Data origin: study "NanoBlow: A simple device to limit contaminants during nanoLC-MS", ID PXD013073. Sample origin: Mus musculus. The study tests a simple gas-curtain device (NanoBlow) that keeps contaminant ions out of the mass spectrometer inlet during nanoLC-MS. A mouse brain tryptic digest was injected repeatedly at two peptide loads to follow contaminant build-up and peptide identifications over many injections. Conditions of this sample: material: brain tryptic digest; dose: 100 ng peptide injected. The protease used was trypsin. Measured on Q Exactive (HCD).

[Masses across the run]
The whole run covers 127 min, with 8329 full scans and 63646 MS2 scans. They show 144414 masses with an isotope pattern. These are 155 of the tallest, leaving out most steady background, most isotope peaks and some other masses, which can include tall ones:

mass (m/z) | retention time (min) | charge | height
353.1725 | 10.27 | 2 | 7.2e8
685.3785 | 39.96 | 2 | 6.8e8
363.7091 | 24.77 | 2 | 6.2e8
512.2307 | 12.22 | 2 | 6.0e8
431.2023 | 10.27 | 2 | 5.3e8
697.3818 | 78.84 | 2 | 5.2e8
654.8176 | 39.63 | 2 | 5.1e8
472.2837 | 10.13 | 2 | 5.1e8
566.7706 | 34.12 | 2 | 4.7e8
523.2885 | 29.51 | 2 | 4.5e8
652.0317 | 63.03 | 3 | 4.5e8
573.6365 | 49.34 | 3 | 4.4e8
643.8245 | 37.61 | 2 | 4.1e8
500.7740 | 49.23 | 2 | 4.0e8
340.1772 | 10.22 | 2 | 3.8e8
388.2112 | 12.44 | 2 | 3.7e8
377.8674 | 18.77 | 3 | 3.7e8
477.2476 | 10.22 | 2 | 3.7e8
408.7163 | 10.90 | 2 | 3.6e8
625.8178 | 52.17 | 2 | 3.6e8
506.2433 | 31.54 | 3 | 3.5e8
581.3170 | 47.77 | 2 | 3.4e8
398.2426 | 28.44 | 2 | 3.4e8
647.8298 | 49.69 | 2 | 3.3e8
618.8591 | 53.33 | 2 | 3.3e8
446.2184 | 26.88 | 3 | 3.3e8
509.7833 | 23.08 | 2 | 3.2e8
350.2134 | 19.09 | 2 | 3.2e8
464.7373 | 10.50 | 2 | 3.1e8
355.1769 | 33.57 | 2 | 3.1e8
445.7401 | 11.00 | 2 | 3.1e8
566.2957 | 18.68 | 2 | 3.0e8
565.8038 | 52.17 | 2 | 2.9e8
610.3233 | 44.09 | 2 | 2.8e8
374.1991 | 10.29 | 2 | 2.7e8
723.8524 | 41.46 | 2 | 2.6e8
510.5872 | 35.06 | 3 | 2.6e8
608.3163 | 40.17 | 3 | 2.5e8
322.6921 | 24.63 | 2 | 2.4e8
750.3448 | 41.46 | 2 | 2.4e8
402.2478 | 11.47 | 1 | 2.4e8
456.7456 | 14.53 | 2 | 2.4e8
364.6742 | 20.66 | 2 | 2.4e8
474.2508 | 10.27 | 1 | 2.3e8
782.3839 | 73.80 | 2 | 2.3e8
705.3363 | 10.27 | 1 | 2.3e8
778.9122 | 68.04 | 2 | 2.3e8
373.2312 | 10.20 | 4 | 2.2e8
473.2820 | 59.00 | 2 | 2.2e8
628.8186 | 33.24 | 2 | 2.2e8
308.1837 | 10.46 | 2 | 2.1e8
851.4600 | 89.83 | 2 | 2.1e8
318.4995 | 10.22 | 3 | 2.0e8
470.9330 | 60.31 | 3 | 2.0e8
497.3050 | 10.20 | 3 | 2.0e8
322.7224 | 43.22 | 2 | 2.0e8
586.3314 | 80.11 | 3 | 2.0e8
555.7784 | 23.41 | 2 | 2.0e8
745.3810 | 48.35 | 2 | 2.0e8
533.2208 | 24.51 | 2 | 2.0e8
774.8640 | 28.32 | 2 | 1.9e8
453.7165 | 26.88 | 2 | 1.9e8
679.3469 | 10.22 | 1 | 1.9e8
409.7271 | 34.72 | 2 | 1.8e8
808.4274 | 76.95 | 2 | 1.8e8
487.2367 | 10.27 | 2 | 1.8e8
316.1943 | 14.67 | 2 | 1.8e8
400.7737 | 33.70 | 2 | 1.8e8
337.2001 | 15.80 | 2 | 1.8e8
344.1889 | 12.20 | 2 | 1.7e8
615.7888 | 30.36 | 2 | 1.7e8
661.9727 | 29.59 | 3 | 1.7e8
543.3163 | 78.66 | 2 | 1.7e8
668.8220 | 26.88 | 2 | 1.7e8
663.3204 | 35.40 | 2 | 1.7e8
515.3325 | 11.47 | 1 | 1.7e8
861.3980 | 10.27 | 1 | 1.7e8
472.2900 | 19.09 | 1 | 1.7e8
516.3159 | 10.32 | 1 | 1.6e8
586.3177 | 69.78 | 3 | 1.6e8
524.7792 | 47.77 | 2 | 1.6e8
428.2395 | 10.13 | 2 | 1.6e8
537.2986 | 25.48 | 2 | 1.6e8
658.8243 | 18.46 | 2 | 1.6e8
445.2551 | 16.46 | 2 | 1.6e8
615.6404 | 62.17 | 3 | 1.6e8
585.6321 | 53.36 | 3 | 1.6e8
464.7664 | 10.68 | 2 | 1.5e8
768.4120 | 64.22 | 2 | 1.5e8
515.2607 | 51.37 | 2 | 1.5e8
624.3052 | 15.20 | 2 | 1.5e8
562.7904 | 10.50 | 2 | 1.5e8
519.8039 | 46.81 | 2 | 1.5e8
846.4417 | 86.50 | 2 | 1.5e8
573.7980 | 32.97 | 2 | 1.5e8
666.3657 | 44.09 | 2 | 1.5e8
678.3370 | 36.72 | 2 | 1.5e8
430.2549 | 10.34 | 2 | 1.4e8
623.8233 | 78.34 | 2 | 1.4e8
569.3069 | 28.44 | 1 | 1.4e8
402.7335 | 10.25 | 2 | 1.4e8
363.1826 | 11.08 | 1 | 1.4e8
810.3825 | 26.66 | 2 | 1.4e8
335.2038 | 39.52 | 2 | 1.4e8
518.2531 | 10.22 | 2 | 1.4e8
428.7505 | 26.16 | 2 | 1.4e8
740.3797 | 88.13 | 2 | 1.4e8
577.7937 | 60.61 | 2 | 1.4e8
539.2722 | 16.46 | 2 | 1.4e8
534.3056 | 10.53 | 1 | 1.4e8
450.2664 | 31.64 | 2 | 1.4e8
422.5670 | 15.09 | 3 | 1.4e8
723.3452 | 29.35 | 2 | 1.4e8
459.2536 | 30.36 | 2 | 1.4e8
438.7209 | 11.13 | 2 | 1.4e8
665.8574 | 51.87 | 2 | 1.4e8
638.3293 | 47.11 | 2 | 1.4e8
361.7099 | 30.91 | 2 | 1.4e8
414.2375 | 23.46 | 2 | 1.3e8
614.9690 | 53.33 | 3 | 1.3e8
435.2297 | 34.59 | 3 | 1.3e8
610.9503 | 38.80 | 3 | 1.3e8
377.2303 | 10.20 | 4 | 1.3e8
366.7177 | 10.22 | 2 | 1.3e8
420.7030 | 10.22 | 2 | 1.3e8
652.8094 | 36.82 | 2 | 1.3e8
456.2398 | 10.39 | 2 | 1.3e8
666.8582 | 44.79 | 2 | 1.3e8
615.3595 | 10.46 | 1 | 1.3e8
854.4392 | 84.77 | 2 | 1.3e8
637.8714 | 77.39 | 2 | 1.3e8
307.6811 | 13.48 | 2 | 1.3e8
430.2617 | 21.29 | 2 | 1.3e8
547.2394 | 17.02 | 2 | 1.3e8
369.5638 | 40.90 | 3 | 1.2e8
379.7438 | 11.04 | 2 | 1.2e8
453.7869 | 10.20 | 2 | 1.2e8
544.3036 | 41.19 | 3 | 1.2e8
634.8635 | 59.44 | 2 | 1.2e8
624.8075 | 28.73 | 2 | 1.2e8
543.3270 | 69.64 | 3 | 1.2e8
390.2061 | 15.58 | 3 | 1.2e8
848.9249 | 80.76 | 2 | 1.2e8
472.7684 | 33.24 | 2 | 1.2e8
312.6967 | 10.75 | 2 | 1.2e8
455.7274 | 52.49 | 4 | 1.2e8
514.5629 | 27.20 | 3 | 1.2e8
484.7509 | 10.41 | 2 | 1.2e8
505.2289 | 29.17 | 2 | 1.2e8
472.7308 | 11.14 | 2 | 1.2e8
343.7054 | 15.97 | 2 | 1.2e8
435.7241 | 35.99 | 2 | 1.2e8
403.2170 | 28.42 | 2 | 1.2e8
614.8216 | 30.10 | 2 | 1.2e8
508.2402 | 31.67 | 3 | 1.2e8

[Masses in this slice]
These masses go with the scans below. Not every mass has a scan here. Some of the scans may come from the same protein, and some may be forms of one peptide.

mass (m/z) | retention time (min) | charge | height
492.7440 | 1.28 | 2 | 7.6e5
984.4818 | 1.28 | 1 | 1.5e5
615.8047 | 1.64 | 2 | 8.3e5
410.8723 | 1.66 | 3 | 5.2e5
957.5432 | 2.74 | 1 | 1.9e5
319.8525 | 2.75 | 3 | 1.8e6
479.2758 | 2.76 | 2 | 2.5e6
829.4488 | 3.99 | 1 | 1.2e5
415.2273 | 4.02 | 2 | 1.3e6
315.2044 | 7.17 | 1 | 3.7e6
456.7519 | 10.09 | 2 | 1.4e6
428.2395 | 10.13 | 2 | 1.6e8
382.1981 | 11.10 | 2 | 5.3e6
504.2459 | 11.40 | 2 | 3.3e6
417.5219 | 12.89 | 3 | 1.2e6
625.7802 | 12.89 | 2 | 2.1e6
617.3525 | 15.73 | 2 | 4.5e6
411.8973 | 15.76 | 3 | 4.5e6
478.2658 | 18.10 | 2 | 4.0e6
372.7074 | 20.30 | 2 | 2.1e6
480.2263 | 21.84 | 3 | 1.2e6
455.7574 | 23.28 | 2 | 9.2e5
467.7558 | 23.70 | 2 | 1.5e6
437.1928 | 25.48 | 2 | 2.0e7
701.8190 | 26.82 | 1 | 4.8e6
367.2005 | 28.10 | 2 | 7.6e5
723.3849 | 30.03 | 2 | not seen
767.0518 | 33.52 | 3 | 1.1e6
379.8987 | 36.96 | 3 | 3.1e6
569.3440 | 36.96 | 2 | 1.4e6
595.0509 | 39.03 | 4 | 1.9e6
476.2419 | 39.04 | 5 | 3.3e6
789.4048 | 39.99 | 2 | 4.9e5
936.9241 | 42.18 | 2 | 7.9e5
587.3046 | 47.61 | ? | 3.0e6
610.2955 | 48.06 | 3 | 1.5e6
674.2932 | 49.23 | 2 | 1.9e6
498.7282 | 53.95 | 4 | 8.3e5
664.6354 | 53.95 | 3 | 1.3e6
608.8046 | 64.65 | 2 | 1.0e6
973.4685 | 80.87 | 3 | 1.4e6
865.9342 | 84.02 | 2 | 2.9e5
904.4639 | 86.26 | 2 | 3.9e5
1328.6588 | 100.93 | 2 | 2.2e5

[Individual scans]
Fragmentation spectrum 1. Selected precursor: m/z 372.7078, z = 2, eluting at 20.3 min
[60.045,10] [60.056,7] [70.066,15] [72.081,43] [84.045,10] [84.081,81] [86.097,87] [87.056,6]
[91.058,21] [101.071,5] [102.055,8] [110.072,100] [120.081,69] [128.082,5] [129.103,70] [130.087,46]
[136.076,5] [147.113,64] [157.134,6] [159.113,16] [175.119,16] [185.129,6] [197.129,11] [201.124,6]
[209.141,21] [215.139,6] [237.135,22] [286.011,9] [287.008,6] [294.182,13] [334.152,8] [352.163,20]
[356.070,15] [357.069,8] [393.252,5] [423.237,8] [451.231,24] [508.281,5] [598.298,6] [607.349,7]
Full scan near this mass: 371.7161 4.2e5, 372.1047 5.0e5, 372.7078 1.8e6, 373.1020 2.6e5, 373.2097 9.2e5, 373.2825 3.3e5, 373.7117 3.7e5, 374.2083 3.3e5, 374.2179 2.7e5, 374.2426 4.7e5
Fragment ions: y(1)+ (175.12), imm S (60.05), imm P (70.07)
Assignment: TARSPGR
ID confidence: 0.60

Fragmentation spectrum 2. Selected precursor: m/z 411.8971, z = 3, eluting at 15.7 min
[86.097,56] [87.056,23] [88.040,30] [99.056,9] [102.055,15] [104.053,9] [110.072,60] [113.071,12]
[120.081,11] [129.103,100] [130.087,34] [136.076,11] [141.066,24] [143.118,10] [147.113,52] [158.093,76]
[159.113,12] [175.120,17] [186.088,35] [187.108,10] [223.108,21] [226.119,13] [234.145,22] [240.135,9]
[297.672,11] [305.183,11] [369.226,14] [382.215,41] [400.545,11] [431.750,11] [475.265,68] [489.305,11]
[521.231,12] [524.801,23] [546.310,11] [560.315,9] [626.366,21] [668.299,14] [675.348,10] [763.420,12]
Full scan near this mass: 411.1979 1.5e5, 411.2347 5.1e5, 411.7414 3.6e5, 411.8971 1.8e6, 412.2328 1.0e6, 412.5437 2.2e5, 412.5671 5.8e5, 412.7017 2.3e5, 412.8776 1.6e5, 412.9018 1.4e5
Fragment ions: y(1)+ (147.11), y(2)+ (234.15), y(3)+ (305.18), y(5)+ (489.31), y(6)+ (626.37), y(7)+ (763.42), y(7)++ (382.22), y(8)++ (431.75), y(9)++ (475.27), y(10)++ (524.80), y(11)++ (560.32), b(2)+ (186.09), y(1)-H2O+ (129.10), y(1)-NH3+ (130.09), a(1)+ (87.06), a(2)+ (158.09), VS-CO internal (159.11), VS internal (187.11), imm L/I (86.10), imm H (110.07)
Assignment: NAVSVHHALASK
ID confidence: 0.99

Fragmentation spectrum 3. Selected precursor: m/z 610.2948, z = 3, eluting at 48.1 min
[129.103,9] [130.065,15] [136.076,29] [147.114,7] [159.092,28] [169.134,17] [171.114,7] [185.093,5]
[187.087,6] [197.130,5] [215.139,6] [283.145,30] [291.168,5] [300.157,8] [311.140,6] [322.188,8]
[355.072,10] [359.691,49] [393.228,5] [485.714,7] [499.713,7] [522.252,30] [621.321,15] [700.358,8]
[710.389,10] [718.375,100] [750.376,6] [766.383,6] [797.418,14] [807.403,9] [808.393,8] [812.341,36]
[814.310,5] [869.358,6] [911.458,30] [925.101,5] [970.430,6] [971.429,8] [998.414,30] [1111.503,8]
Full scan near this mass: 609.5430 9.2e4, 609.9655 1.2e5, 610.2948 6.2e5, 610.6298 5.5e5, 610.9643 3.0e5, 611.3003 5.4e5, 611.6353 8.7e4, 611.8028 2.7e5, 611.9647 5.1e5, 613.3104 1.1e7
Fragment ions: y(1)+ (147.11), y(3)+ (291.17), y(6)+ (522.25), y(7)+ (621.32), y(8)+ (718.38), y(8)++ (359.69), b(3)+ (322.19), b(4)+ (393.23), b(8)+ (812.34), b(9)+ (998.41), b(9)++ (499.71), b(10)+ (1111.50), y(1)-H2O+ (129.10), y(8)-H2O+ (700.36), PV-CO internal (169.13), PV internal (197.13), imm W (159.09)
Assignment: LAHAC[Carbamidomethyl]GSDWIPVGSSGSK
ID confidence: 0.99

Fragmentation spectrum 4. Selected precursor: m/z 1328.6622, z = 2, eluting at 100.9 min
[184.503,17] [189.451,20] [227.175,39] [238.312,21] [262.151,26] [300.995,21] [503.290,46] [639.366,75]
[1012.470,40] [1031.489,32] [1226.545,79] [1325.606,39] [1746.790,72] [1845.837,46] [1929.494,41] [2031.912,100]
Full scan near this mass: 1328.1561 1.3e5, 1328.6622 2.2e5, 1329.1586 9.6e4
Fragment ions: y(2)+ (262.15), y(5)+ (503.29), y(9)+ (1012.47), y(11)+ (1226.55), y(12)+ (1325.61), y(15)+ (1746.79), y(16)+ (1845.84), y(18)+ (2031.91), b(2)+ (227.18)
Assignment: ILVEGIGEVQ[Deamidated]EYVDVC[Carbamidomethyl]DYAAGLSR
ID confidence: 0.85

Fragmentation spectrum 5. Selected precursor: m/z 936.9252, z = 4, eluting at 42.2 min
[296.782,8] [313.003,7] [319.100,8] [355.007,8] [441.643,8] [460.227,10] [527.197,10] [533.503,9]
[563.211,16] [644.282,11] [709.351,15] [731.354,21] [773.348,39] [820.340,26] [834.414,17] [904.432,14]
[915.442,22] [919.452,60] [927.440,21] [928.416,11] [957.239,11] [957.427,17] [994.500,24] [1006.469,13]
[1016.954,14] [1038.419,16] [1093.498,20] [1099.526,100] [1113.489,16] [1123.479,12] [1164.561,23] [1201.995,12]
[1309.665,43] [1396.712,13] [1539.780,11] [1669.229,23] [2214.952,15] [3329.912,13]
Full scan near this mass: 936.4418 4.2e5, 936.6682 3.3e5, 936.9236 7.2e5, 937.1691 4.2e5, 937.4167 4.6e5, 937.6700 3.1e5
Fragment ions: y(8)+ (919.45), y(8)++ (460.23), y(9)+ (1006.47), y(10)+ (1093.50), y(11)+ (1164.56), y(19)++ (1016.95), y(31)++ (1669.23)
Assignment: LHREFHHGPDPTDTAPGEQDQDVASSPPESSFQK at M+1
ID confidence: 0.55

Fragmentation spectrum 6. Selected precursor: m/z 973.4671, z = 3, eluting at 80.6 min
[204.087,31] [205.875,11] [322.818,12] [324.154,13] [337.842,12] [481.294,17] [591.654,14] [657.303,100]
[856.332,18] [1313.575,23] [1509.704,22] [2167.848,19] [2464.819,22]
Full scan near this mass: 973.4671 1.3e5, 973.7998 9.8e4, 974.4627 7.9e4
Fragment ions: y(6)++ (324.15), b(5)+ (657.30)
Assignment: LNHEYKKYLDADQSYTMAVEAGQSR at M+1
ID confidence: 0.30
Close rivals: LN[Deamidated]HEYKKYLDADQSYTMAVEAGQSR, 0.15; LNHEYKKYLDADQ[Deamidated]SYTMAVEAGQSR, 0.05

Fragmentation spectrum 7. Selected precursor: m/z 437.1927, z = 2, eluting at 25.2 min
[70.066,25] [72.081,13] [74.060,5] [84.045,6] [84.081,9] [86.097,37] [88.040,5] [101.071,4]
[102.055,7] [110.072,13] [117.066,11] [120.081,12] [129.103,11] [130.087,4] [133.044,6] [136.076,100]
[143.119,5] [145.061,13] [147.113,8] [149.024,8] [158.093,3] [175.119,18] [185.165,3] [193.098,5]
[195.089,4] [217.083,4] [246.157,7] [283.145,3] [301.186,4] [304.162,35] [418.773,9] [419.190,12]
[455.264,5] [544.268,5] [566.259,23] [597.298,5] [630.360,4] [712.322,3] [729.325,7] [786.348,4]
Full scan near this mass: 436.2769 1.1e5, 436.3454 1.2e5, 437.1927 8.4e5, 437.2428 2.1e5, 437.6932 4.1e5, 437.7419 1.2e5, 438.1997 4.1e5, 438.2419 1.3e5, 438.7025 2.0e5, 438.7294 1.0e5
Fragment ions: y(1)+ (175.12), y(2)+ (304.16), y(3)+ (419.19), y(4)+ (566.26), y(5)+ (729.33), y(6)+ (786.35), b(2)+ (145.06), y(1)-NH3+ (158.09), a(2)+ (117.07), imm E-H2O (84.05), imm D (88.04), imm E (102.06), imm F (120.08), imm Y (136.08)
Assignment: SGYFDER
ID confidence: 0.99

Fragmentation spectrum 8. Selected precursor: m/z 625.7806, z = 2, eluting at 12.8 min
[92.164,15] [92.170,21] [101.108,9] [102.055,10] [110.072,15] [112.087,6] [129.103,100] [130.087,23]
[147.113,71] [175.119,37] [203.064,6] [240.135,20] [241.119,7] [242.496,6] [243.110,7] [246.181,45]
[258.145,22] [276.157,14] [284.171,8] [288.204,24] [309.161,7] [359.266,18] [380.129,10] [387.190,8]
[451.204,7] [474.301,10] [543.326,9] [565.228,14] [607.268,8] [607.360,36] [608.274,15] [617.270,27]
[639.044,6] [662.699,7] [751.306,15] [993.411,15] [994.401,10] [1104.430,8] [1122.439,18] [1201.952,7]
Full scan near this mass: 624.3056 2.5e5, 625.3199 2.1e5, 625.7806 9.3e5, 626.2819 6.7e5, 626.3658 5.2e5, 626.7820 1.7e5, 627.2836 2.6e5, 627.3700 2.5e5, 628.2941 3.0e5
Fragment ions: y(1)+ (147.11), y(2)+ (276.16), y(4)+ (565.23), y(5)+ (751.31), y(7)+ (993.41), y(8)+ (1122.44), b(2)+ (258.15), b(8)+ (1104.43), y(1)-H2O+ (129.10), y(1)-NH3+ (130.09), y(3)-H2O+ (387.19), b(2)-H2O+ (240.14), b(2)-NH3+ (241.12), a(1)+ (101.11), p-NH3++ (617.27), imm E (102.06)
Assignment: KENQWC[Carbamidomethyl]EEK
ID confidence: 0.99

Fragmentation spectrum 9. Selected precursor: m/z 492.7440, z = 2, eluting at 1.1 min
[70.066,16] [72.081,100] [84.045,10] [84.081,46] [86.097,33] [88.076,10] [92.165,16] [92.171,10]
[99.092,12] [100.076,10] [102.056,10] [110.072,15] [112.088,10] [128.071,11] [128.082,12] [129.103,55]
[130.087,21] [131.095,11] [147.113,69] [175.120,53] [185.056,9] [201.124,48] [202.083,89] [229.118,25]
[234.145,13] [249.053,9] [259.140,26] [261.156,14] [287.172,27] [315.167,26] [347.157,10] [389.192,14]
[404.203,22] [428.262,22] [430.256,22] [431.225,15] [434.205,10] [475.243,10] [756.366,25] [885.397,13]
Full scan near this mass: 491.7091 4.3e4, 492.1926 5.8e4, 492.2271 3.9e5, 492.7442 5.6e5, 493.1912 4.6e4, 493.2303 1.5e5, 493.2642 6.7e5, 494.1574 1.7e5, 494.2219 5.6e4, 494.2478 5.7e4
Fragment ions: y(1)+ (147.11), y(2)+ (261.16), y(6)+ (756.37), y(7)+ (885.40), b(2)+ (229.12), y(1)-H2O+ (129.10), y(1)-NH3+ (130.09), y(7)-H2O++ (434.21), a(2)+ (201.12), imm V (72.08), imm E-H2O (84.05), imm K-NH3 (84.08), imm E (102.06), imm H (110.07)
Assignment: VEEQHTNK
ID confidence: 0.95

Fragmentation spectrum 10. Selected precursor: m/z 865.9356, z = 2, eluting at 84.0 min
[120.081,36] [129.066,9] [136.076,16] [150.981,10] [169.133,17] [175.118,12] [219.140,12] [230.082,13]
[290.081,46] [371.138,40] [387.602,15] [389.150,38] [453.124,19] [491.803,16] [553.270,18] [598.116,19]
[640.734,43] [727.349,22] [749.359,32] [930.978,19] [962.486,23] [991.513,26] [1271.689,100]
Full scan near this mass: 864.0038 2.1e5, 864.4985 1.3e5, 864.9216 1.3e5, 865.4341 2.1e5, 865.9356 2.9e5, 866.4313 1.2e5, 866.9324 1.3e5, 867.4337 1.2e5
Fragment ions: y(1)+ (175.12), y(6)+ (749.36), y(8)+ (962.49), y(11)+ (1271.69), b(2)+ (290.08), b(3)+ (389.15), b(3)-H2O+ (371.14)
Assignment: EC[Carbamidomethyl]VAPVLNVLTEC[Carbamidomethyl]AR
ID confidence: 0.90

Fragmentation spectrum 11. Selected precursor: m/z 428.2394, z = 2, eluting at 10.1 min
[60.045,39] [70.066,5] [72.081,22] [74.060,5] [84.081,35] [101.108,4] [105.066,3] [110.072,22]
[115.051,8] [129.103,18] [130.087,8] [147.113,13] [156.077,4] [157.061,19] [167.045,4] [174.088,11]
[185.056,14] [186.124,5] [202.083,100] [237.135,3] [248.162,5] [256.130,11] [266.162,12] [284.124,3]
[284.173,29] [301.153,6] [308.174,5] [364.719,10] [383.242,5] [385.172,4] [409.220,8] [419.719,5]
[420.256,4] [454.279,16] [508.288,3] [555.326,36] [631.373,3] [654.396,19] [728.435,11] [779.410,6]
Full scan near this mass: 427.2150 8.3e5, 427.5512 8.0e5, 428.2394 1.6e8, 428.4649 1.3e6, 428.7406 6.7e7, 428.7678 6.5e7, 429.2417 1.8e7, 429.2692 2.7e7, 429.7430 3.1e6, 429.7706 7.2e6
Fragment ions: y(1)+ (147.11), y(2)+ (284.17), y(3)+ (383.24), y(4)+ (454.28), y(5)+ (555.33), y(6)+ (654.40), b(2)+ (202.08), b(3)+ (301.15), y(1)-H2O+ (129.10), y(1)-NH3+ (130.09), y(2)-H2O+ (266.16), b(2)-NH3+ (185.06), b(3)-NH3+ (284.12), b(4)-NH3+ (385.17), a(1)+ (60.05), a(2)+ (174.09), VH internal (237.14), AVH internal (308.17), TAVH internal (409.22), imm V (72.08), imm T (74.06), imm K-NH3 (84.08), imm K (101.11), imm H (110.07)
Assignment: SNVTAVHK
ID confidence: 0.99

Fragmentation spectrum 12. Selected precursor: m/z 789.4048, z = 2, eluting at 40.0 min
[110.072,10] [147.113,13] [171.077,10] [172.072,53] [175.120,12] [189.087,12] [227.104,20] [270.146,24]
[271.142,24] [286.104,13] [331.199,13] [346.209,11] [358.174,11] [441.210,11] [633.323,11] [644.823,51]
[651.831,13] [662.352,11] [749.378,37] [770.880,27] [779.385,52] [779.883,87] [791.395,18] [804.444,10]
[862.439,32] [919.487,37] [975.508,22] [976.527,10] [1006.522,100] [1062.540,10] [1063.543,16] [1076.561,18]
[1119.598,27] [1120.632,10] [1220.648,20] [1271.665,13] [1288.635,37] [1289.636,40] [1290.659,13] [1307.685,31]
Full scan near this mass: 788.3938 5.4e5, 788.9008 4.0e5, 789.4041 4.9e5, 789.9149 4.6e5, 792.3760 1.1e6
Fragment ions: y(1)+ (147.11), y(4)+ (346.21), y(7)+ (662.35), y(8)+ (749.38), y(10)+ (919.49), y(11)+ (1006.52), y(12)+ (1119.60), y(13)+ (1220.65), y(14)+ (1307.69), b(2)+ (172.07), b(3)+ (271.14), b(4)+ (358.17), y(14)-NH3+ (1290.66), b(5)-H2O+ (441.21), ST-H2O internal (171.08), ST internal (189.09)
Assignment: GNVSTISGLSSQTAGAK
ID confidence: 0.90

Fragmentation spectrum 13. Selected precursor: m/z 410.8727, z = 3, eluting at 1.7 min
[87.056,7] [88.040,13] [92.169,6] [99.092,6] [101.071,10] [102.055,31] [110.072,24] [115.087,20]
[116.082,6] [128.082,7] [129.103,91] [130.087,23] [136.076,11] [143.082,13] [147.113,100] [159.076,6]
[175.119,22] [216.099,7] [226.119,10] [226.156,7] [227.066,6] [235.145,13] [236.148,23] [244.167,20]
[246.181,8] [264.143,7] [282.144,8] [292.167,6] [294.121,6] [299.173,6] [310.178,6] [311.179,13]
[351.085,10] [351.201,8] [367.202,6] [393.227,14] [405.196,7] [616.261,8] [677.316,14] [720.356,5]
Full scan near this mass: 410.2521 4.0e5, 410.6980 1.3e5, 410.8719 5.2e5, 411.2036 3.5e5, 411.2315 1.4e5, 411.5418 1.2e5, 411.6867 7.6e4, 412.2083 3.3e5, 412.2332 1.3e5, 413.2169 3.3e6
Fragment ions: y(1)+ (147.11), y(2)+ (244.17), b(5)+ (616.26), y(1)-H2O+ (129.10), y(1)-NH3+ (130.09), y(2)-H2O+ (226.16), y(4)-NH3++ (235.15), y(5)-H2O++ (299.17), b(2)-NH3+ (226.12), p-NH3+++ (405.20), imm N (87.06), imm D (88.04), imm E (102.06)
Assignment: KNEEDENKPK
ID confidence: 0.90

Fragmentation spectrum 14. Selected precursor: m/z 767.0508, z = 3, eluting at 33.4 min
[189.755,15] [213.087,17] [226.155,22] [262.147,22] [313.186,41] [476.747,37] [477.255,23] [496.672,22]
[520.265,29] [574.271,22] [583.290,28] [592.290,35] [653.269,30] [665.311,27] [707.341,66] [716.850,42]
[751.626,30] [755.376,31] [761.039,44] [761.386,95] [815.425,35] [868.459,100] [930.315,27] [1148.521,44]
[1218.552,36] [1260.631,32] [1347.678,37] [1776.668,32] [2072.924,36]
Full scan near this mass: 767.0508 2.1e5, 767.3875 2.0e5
Fragment ions: y(8)+ (868.46), y(12)+ (1260.63), y(13)+ (1347.68), b(2)+ (226.16), b(8)+ (815.43), b(9)++ (476.75), b(10)++ (520.27), b(12)++ (592.29), b(5)-NH3++ (262.15), b(12)-H2O++ (583.29), b(14)-H2O++ (707.34), p-H2O+++ (761.04), p-NH3+++ (761.39), PD internal (213.09)
Assignment: KPNTVSTSHSGSFTPNNPDLAK
ID confidence: 0.90

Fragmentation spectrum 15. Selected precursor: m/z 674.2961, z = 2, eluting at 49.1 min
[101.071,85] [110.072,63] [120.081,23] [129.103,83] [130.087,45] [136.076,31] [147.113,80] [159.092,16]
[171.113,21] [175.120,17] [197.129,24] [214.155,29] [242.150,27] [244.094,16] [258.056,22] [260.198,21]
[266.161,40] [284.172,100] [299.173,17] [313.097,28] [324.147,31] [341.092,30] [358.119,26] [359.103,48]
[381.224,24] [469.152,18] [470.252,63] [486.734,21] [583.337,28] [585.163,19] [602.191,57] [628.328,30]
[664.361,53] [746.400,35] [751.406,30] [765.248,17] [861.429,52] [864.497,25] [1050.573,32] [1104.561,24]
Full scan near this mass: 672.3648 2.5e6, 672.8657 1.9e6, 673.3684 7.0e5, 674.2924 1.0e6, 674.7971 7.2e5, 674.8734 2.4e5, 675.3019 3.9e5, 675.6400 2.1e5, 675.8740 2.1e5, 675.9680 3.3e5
Fragment ions: y(1)+ (147.11), y(2)+ (284.17), y(3)+ (470.25), y(4)+ (583.34), y(5)+ (746.40), y(6)+ (861.43), b(2)+ (258.06), b(3)+ (359.10), b(5)+ (602.19), b(6)+ (765.25), y(1)-H2O+ (129.10), y(1)-NH3+ (130.09), y(2)-H2O+ (266.16), y(7)-NH3++ (486.73), b(3)-H2O+ (341.09), b(4)-H2O+ (469.15), b(5)-NH3+ (585.16), QD internal (244.09), WH internal (324.15), imm Q (101.07), imm H (110.07), imm Y (136.08), imm W (159.09)
Assignment: C[Carbamidomethyl]N[Ammonia-loss]TQDYIWHK
ID confidence: 0.50
Close rivals: C[Carbamidomethyl]NTQ[Ammonia-loss]DYIWHK, 0.20

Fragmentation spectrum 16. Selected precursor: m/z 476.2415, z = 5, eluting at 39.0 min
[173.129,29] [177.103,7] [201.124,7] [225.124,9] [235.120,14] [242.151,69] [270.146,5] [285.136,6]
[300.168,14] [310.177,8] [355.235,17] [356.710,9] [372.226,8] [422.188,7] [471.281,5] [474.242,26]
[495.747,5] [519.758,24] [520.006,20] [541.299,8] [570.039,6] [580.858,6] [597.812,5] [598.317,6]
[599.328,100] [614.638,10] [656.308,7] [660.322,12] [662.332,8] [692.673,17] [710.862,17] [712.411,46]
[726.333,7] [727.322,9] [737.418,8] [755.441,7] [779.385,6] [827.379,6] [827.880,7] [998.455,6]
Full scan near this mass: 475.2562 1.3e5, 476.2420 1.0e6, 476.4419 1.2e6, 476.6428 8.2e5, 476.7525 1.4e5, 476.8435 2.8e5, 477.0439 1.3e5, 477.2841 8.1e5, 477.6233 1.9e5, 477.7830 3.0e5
Fragment ions: y(2)+ (310.18), y(10)++ (597.81), y(11)++ (662.33), y(12)++ (710.86), y(12)+++ (474.24), y(13)++ (779.39), y(15)+++ (614.64), y(16)+++ (660.32), y(17)+++ (692.67), y(10)++ isotope (598.32)
Assignment: TSLPHFHHPETTRPDSNIYK
ID confidence: 0.90

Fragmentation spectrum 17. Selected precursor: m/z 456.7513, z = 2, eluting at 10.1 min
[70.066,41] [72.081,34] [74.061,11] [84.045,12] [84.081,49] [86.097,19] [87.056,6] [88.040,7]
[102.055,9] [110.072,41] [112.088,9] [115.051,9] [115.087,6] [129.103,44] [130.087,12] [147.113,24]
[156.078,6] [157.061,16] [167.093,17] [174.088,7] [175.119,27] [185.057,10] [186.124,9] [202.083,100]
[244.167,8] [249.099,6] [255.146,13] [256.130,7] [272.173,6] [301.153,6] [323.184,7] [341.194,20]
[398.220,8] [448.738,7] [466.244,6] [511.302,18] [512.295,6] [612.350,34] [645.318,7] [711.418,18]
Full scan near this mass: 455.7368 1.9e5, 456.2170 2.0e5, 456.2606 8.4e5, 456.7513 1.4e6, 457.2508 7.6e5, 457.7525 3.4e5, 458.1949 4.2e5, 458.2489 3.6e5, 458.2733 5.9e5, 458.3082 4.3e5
Relative to scan 11, this peptide measures about 57.02 Da heavier. The peaks in common include that scan's b(2)+, b(3)+ and y(1)+. Moved by the same mass: scan 11's y(2)+ to 341.19, y(4)+ to 511.30, y(5)+ to 612.35, y(6)+ to 711.42.
Fragment ions: y(1)+ (147.11), y(2)+ (341.19), y(4)+ (511.30), y(5)+ (612.35), y(6)+ (711.42), b(2)+ (202.08), b(3)+ (301.15), y(1)-H2O+ (129.10), y(1)-NH3+ (130.09), y(2)-H2O+ (323.18), b(2)-NH3+ (185.06), a(2)+ (174.09), TAVH[Carbamidomethyl] internal (466.24), imm V (72.08), imm T (74.06), imm K-NH3 (84.08), imm N (87.06), imm H (110.07)
Assignment: SNVTAVH[Carbamidomethyl]K
ID confidence: 0.90

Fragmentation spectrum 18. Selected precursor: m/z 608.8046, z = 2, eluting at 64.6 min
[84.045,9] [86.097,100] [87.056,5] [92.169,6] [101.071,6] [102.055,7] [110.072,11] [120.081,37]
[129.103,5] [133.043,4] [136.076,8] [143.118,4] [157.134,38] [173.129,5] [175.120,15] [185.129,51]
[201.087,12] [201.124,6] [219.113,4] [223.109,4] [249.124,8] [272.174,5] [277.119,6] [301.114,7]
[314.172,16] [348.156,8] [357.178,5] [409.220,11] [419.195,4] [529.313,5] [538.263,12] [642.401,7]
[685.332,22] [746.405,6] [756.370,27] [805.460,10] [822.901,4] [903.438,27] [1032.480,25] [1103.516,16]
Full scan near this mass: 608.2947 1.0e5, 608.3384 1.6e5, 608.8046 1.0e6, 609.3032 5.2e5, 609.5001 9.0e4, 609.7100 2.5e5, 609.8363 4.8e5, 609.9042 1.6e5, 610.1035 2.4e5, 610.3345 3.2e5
Fragment ions: y(1)+ (175.12), y(3)+ (409.22), y(4)+ (538.26), y(5)+ (685.33), y(6)+ (756.37), y(7)+ (903.44), y(8)+ (1032.48), y(9)+ (1103.52), b(2)+ (185.13), b(3)+ (314.17), a(2)+ (157.13), AE internal (201.09), FA internal (219.11), EF-CO internal (249.12), EF internal (277.12), AEF internal (348.16), AEFA internal (419.20), imm E-H2O (84.05), imm L/I (86.10), imm E (102.06), imm F (120.08), imm Y (136.08)
Assignment: IAEFAFEYAR
ID confidence: 0.99

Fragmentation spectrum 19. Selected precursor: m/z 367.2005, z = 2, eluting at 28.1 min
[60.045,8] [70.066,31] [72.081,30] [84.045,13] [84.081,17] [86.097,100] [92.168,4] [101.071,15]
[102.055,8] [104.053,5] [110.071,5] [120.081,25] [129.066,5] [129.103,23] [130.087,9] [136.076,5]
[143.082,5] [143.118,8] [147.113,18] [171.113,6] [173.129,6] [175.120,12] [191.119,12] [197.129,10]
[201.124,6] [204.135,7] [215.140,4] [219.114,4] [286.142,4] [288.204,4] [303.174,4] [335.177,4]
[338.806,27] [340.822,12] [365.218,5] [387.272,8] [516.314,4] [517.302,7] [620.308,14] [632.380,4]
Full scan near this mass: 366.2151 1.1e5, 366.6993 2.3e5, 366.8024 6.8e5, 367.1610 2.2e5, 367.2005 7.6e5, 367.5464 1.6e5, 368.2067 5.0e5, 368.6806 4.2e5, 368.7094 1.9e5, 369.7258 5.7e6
Fragment ions: y(1)+ (147.11), y(2)+ (204.14), y(3)+ (335.18), y(6)+ (620.31), b(2)+ (171.11), y(1)-H2O+ (129.10), y(1)-NH3+ (130.09), a(2)+ (143.12), GVE internal (286.14), imm V (72.08), imm E-H2O (84.05), imm K-NH3 (84.08), imm L/I (86.10), imm E (102.06), imm M (104.05)
Assignment: LGVEMGK
ID confidence: 0.98

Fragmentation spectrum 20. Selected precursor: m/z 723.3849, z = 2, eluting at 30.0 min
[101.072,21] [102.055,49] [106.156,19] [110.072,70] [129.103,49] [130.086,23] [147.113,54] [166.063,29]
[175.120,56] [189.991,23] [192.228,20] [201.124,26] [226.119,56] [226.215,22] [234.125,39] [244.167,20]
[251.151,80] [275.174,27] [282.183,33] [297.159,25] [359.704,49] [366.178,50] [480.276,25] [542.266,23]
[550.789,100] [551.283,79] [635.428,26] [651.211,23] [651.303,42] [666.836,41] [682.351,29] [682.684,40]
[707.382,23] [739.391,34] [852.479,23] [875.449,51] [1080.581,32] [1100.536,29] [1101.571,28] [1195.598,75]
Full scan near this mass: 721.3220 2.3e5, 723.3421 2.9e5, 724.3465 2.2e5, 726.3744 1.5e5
Fragment ions: y(1)+ (175.12), y(6)+ (739.39), y(7)+ (852.48), y(9)+ (1080.58), y(10)+ (1195.60), y(11)++ (666.84), b(2)+ (251.15), b(3)+ (366.18), b(6)+ (707.38), imm Q (101.07), imm E (102.06), imm H (110.07)
Assignment: LHDVELHQVAER
ID confidence: 0.99

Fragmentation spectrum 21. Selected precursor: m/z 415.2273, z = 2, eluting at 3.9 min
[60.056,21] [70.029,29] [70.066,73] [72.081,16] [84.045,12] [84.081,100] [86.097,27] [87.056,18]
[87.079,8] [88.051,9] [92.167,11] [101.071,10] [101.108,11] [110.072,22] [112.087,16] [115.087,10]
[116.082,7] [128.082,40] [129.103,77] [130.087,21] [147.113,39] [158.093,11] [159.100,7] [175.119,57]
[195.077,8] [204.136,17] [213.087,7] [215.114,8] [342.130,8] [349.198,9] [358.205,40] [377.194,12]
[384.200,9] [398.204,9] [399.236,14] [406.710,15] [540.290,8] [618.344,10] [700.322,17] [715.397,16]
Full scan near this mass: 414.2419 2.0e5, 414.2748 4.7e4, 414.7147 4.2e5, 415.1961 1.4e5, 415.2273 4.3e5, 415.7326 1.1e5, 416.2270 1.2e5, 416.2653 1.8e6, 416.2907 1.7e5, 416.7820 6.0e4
Fragment ions: y(1)+ (147.11), y(5)+ (618.34), y(6)+ (715.40), y(6)++ (358.21), y(1)-H2O+ (129.10), y(1)-NH3+ (130.09), y(6)-H2O++ (349.20), b(2)-NH3+ (195.08), a(1)+ (87.06), p-NH3++ (406.71), PDE internal (342.13), imm P (70.07), imm V (72.08), imm E-H2O (84.05), imm K-NH3 (84.08), imm K (101.11)
Assignment: NPDEVKK
ID confidence: 0.95

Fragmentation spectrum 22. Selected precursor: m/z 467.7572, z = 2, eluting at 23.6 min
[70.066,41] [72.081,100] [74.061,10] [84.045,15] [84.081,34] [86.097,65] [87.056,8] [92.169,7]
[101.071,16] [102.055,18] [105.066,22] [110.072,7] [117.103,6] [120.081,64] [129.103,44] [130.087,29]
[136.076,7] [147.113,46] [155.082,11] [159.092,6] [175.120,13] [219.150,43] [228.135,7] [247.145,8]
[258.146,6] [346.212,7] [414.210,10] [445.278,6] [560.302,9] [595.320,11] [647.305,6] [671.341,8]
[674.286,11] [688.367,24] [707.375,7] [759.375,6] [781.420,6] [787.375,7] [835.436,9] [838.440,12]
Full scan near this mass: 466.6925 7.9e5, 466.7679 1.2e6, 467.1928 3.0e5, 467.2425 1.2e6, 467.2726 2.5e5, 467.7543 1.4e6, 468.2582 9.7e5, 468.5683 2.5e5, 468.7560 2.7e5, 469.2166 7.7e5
Fragment ions: y(1)+ (147.11), y(3)+ (346.21), y(4)+ (445.28), y(5)+ (560.30), y(6)+ (688.37), y(7)+ (835.44), b(2)+ (247.15), y(1)-H2O+ (129.10), y(1)-NH3+ (130.09), y(2)-NH3+ (258.15), y(6)-NH3+ (671.34), a(2)+ (219.15), imm V (72.08), imm Q-NH3 (84.05), imm K-NH3 (84.08), imm Q (101.07), imm F (120.08)
Assignment: VFQDVAQK
ID confidence: 0.99

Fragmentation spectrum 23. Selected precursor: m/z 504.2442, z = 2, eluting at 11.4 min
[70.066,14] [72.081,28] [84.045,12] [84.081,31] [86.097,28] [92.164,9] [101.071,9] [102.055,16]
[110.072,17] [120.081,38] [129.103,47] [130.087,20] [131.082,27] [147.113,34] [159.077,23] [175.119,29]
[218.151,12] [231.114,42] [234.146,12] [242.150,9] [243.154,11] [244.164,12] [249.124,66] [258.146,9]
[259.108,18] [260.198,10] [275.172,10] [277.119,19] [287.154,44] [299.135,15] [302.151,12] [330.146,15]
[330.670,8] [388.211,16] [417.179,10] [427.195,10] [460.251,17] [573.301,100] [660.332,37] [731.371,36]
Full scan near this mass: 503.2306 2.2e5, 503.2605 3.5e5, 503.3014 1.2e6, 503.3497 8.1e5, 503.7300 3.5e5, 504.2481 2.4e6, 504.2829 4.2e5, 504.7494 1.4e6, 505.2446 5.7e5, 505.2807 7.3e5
Fragment ions: y(1)+ (147.11), y(2)+ (275.17), y(4)+ (460.25), y(5)+ (573.30), y(5)++ (287.15), y(6)+ (660.33), y(6)++ (330.67), y(7)+ (731.37), b(2)+ (277.12), y(1)-H2O+ (129.10), y(1)-NH3+ (130.09), y(2)-NH3+ (258.15), b(2)-H2O+ (259.11), b(3)-H2O+ (330.15), b(4)-H2O+ (417.18), a(1)+ (102.06), a(2)+ (249.12), AS-CO internal (131.08), AS internal (159.08), P[Oxidation]GQ internal (299.14), P[Oxidation]GQQ internal (427.20), imm P (70.07), imm E-H2O (84.05), imm K-NH3 (84.08), imm Q (101.07), imm F (120.08)
Assignment: EFASP[Oxidation]GQQK
ID confidence: 0.90

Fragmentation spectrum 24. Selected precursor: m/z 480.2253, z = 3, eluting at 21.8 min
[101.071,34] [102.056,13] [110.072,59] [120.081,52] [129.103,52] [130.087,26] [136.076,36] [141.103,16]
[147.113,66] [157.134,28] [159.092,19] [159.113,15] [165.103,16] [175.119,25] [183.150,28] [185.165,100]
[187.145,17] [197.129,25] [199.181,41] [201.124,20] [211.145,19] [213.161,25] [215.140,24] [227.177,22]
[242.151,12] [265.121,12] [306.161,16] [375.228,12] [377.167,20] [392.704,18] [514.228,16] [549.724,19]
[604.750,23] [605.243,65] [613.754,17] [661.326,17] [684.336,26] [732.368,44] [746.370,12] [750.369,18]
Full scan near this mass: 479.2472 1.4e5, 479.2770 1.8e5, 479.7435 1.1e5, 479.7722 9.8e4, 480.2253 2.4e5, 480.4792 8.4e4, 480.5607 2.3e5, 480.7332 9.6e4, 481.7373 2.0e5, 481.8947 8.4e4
Fragment ions: y(3)+ (377.17), y(4)+ (514.23), y(8)++ (549.72), y(9)++ (613.75), b(2)+ (213.16), y(9)-H2O++ (604.75), y(9)-NH3++ (605.24), a(2)+ (185.17), imm Q (101.07), imm H (110.07), imm W (159.09)
Assignment: VIQWC[Carbamidomethyl]THHKDD
ID confidence: 0.50

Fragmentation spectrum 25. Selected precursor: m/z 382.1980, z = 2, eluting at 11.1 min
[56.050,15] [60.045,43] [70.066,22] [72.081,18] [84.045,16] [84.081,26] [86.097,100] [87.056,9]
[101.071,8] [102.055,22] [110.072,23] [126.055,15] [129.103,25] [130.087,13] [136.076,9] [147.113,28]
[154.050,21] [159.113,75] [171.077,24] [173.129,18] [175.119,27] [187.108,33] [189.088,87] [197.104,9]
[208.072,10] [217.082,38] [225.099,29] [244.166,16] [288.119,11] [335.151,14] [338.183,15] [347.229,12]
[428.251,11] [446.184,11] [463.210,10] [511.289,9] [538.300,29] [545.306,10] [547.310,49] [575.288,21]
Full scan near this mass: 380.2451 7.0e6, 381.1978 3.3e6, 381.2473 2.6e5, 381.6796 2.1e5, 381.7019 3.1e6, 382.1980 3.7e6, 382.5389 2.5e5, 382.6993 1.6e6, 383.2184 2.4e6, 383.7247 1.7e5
Fragment ions: y(1)+ (147.11), y(3)+ (347.23), y(5)+ (547.31), b(2)+ (217.08), b(3)+ (288.12), y(1)-H2O+ (129.10), y(1)-NH3+ (130.09), a(1)+ (60.05), a(2)+ (189.09), imm E-H2O (84.05), imm K-NH3 (84.08), imm L/I (86.10), imm E (102.06)
Assignment: SEAESLK
ID confidence: 0.85

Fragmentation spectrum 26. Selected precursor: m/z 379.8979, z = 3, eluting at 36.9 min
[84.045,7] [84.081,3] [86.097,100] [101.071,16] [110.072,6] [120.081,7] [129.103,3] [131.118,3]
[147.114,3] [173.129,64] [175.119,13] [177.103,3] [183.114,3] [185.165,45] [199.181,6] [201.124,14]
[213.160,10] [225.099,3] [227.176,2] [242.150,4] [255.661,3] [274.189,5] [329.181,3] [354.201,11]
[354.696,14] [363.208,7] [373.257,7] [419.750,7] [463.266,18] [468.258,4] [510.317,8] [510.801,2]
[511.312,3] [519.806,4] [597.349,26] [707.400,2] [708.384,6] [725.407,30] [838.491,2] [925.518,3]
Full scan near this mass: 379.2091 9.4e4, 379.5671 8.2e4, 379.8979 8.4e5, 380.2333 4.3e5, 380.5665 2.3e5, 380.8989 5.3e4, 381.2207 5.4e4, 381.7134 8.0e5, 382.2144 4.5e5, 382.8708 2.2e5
Fragment ions: y(1)+ (175.12), y(2)+ (274.19), y(3)+ (373.26), y(4)+ (510.32), y(4)++ (255.66), y(5)+ (597.35), y(6)+ (725.41), y(6)++ (363.21), y(7)+ (838.49), y(7)++ (419.75), y(8)+ (925.52), y(8)++ (463.27), y(9)++ (519.81), b(2)+ (213.16), y(6)-H2O+ (707.40), y(6)-NH3+ (708.38), y(6)-H2O++ (354.20), y(6)-NH3++ (354.70), y(9)-H2O++ (510.80), a(2)+ (185.17), LS-CO internal (173.13), LS-H2O internal (183.11), LS internal (201.12), SH internal (225.10), IQ internal (242.15), SIQ internal (329.18), imm Q-NH3 (84.05), imm L/I (86.10), imm Q (101.07), imm H (110.07)
Assignment: VLSIQSHVVR
ID confidence: 0.99

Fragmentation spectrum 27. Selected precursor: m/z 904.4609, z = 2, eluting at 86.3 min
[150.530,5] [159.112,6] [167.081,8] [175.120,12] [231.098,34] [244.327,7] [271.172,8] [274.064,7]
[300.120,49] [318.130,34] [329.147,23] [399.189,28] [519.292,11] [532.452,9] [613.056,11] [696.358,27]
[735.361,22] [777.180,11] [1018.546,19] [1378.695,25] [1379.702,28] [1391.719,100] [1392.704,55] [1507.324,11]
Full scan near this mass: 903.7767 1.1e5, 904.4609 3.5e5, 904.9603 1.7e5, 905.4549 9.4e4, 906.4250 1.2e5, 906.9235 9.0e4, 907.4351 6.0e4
Fragment ions: y(1)+ (175.12), y(5)+ (519.29), y(7)+ (735.36), y(10)+ (1018.55), y(13)+ (1391.72), y(13)++ (696.36), b(2)+ (231.10), b(3)+ (318.13), y(2)-NH3+ (271.17), b(3)-H2O+ (300.12), b(4)-H2O+ (399.19)
Assignment: TESVPFEGLLSEGSSIR
ID confidence: 0.90

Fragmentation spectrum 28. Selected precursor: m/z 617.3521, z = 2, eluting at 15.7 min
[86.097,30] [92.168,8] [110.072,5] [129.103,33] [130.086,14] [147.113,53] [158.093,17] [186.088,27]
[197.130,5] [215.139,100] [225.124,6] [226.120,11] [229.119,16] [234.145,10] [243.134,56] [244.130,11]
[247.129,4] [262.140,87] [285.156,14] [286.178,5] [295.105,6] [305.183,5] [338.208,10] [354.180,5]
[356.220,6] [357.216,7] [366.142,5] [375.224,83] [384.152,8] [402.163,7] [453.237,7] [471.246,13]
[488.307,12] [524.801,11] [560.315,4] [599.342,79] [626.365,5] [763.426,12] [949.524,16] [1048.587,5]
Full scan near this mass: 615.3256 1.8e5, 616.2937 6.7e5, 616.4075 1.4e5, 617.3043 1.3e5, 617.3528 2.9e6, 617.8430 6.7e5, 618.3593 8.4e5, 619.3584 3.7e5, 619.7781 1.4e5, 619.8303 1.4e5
The same neutral mass as scan 2, at another charge and at about the same time. The peaks in common include that scan's b(2)+, y(1)+, y(2)+, y(3)+, y(6)+, y(7)+, y(10)++ and y(11)++.
Fragment ions: y(1)+ (147.11), y(2)+ (234.15), y(3)+ (305.18), y(6)+ (626.37), y(7)+ (763.43), y(9)+ (949.52), y(10)+ (1048.59), y(10)++ (524.80), y(11)++ (560.32), b(2)+ (186.09), b(3)+ (285.16), y(1)-H2O+ (129.10), y(1)-NH3+ (130.09), b(4)-H2O+ (354.18), a(2)+ (158.09), VSV internal (286.18), AVSV internal (357.22), imm L/I (86.10), imm H (110.07)
Assignment: NAVSVHHALASK
ID confidence: 0.90

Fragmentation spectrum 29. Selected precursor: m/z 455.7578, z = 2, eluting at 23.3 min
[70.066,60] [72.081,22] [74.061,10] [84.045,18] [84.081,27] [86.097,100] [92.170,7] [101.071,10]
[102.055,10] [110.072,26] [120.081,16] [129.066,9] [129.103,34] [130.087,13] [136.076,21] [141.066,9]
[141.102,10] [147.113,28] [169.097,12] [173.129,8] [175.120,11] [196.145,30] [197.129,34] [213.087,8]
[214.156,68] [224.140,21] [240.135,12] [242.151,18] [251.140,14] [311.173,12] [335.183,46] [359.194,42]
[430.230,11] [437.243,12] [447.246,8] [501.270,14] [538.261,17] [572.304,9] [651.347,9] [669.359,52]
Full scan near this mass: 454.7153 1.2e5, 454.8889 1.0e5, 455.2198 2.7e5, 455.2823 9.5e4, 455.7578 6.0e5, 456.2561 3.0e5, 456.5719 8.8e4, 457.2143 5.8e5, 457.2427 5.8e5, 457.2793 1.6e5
Fragment ions: y(1)+ (147.11), y(3)+ (359.19), y(4)+ (430.23), y(5)+ (501.27), y(5)++ (251.14), y(6)+ (572.30), y(7)+ (669.36), y(7)++ (335.18), b(2)+ (242.15), y(1)-H2O+ (129.10), y(1)-NH3+ (130.09), y(7)-H2O+ (651.35), b(2)-H2O+ (224.14), a(1)+ (101.07), a(2)+ (214.16), p-NH3++ (447.25), PA-CO internal (141.10), PA internal (169.10), PD internal (213.09), PAA internal (240.14), PAAA internal (311.17), imm P (70.07), imm Q-NH3 (84.05), imm K-NH3 (84.08), imm L/I (86.10)
Assignment: QLPAAAPDK
ID confidence: 0.99

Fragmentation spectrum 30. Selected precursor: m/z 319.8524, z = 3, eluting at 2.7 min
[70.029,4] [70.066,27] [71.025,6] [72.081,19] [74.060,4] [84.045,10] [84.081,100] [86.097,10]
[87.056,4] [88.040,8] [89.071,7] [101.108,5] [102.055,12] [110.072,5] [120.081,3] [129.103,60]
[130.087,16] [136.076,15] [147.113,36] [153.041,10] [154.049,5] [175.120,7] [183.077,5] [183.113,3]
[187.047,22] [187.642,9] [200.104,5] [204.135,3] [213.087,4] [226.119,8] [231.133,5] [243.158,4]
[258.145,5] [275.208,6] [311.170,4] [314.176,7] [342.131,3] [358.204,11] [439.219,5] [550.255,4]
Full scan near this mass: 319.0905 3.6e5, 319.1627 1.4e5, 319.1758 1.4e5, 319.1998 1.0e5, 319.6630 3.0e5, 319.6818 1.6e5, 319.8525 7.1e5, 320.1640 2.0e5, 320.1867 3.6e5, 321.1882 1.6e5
Fragment ions: y(1)+ (147.11), y(1)++ (74.06), y(2)+ (275.21), y(3)++ (187.64), y(6)++ (358.20), y(1)-H2O+ (129.10), y(1)-NH3+ (130.09), y(4)-H2O++ (243.16), b(2)-NH3+ (226.12), a(1)+ (101.11), p-NH3+++ (314.18), PDE internal (342.13), imm P (70.07), imm V (72.08), imm E-H2O (84.05), imm K-NH3 (84.08), imm N (87.06), imm D (88.04), imm E (102.06)
Assignment: KNPDEVKK
ID confidence: 0.99

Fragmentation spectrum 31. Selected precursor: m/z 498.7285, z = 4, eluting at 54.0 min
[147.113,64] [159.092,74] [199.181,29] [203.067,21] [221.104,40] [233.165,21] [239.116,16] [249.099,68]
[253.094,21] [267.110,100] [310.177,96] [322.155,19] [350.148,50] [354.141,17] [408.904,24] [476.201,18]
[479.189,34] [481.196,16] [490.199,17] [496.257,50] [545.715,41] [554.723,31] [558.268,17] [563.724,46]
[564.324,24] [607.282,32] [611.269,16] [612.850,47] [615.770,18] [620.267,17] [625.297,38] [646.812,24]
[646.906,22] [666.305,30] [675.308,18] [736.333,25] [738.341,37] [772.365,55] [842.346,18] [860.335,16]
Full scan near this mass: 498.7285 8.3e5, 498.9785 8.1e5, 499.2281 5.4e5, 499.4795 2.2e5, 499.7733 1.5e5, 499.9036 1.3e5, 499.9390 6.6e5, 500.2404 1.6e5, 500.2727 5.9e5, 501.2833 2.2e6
Fragment ions: y(1)+ (147.11), y(2)+ (310.18), y(3)+ (496.26), y(4)+ (625.30), b(2)+ (267.11), b(4)++ (249.10), b(7)+ (860.34), b(9)++ (563.72), b(10)++ (620.27), y(4)-H2O+ (607.28), y(5)-NH3+ (736.33), y(8)-NH3++ (558.27), y(9)-NH3++ (615.77), y(10)-NH3++ (666.31), b(3)-H2O+ (350.15), b(4)-H2O+ (479.19), b(7)-H2O+ (842.35), b(8)-H2O++ (490.20), b(9)-H2O++ (554.72), b(10)-H2O++ (611.27), a(2)+ (239.12), DH internal (253.09), TDH internal (354.14), imm W (159.09)
Assignment: EHTEFTDHELQEWYK
ID confidence: 0.99

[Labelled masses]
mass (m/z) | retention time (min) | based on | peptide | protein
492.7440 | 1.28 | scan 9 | VEEQHTNK | Acot13
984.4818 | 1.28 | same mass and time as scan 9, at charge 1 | VEEQHTNK | Acot13
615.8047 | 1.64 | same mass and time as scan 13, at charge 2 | KNEEDENKPK | Kiaa0513
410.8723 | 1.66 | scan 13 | KNEEDENKPK | Kiaa0513
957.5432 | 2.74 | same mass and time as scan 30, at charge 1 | KNPDEVKK | Pvalb
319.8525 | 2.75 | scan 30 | KNPDEVKK | Pvalb
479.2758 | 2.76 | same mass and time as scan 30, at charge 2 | KNPDEVKK | Pvalb
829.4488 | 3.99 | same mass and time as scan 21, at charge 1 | NPDEVKK | Pvalb
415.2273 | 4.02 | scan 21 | NPDEVKK | Pvalb
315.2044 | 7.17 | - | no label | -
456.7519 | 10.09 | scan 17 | SNVTAVH[Carbamidomethyl]K | Idh3a
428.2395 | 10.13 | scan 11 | SNVTAVHK | Idh3a
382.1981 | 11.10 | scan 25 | SEAESLK | Gnb5
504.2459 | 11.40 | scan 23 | EFASP[Oxidation]GQQK | Tmem109
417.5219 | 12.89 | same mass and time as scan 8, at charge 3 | KENQWC[Carbamidomethyl]EEK | Skp1
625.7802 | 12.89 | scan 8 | KENQWC[Carbamidomethyl]EEK | Skp1
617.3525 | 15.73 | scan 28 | NAVSVHHALASK | Psd3
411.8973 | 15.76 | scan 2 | NAVSVHHALASK | Psd3
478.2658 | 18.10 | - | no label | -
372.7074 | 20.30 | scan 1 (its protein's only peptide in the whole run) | TARSPGR (uncertain) | Zfp664, if the peptide is right (rests on one peptide)
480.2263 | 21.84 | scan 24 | VIQWC[Carbamidomethyl]THHKDD (uncertain) | Skp1, if the peptide is right
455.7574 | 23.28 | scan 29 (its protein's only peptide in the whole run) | QLPAAAPDK | Arpp19 (rests on one peptide)
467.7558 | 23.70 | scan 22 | VFQDVAQK | Agap3 (or a close relative)
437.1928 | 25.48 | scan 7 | SGYFDER | Ckmt1
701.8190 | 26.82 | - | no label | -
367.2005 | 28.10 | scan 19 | LGVEMGK | Prpsap2
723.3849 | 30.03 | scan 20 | LHDVELHQVAER | Gnb5
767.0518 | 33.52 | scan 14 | KPNTVSTSHSGSFTPNNPDLAK | Rap1gap
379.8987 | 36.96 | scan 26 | VLSIQSHVVR | Pdxk
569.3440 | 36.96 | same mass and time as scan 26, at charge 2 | VLSIQSHVVR | Pdxk
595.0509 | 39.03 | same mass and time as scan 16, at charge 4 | TSLPHFHHPETTRPDSNIYK | Dmtn
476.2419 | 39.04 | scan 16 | TSLPHFHHPETTRPDSNIYK | Dmtn
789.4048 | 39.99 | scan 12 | GNVSTISGLSSQTAGAK | Nbea
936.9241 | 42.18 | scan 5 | LHREFHHGPDPTDTAPGEQDQDVASSPPESSFQK at M+1 (uncertain) | Erp44, if the peptide is right
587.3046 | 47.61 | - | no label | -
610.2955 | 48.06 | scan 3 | LAHAC[Carbamidomethyl]GSDWIPVGSSGSK | Ncdn
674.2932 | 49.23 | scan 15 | C[Carbamidomethyl]N[Ammonia-loss]TQDYIWHK (uncertain) | Cspg5, if the peptide is right
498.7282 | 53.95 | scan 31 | EHTEFTDHELQEWYK | Hpcal1
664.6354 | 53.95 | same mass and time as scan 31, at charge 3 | EHTEFTDHELQEWYK | Hpcal1
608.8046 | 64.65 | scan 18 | IAEFAFEYAR | Idh3a
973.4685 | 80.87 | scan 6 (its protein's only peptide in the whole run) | LNHEYKKYLDADQSYTMAVEAGQSR at M+1 (only a guess) | Rmc1, if the peptide is right (rests on one peptide)
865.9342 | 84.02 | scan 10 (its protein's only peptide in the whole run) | EC[Carbamidomethyl]VAPVLNVLTEC[Carbamidomethyl]AR | Ric8a (rests on one peptide)
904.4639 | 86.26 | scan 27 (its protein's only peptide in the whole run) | TESVPFEGLLSEGSSIR | Sez6l (rests on one peptide)
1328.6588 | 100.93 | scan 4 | ILVEGIGEVQ[Deamidated]EYVDVC[Carbamidomethyl]DYAAGLSR | Aldh7a1

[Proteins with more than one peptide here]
- Scans 11, 17 and 18: 2 peptides of Isocitrate dehydrogenase [NAD] subunit alpha, mitochondrial (Idh3a, Q9D6R2). These scans cover residues 179-188 and 193-200 of its 366 residues.
- Scans 20 and 25: 2 peptides of Guanine nucleotide-binding protein subunit beta-5 (Gnb5, P62881). These scans cover residues 59-65 and 75-86 of its 395 residues.
- Scans 21 and 30: 2 peptides of Parvalbumin alpha (Pvalb, P32848). These scans cover residues 39-46 of its 110 residues.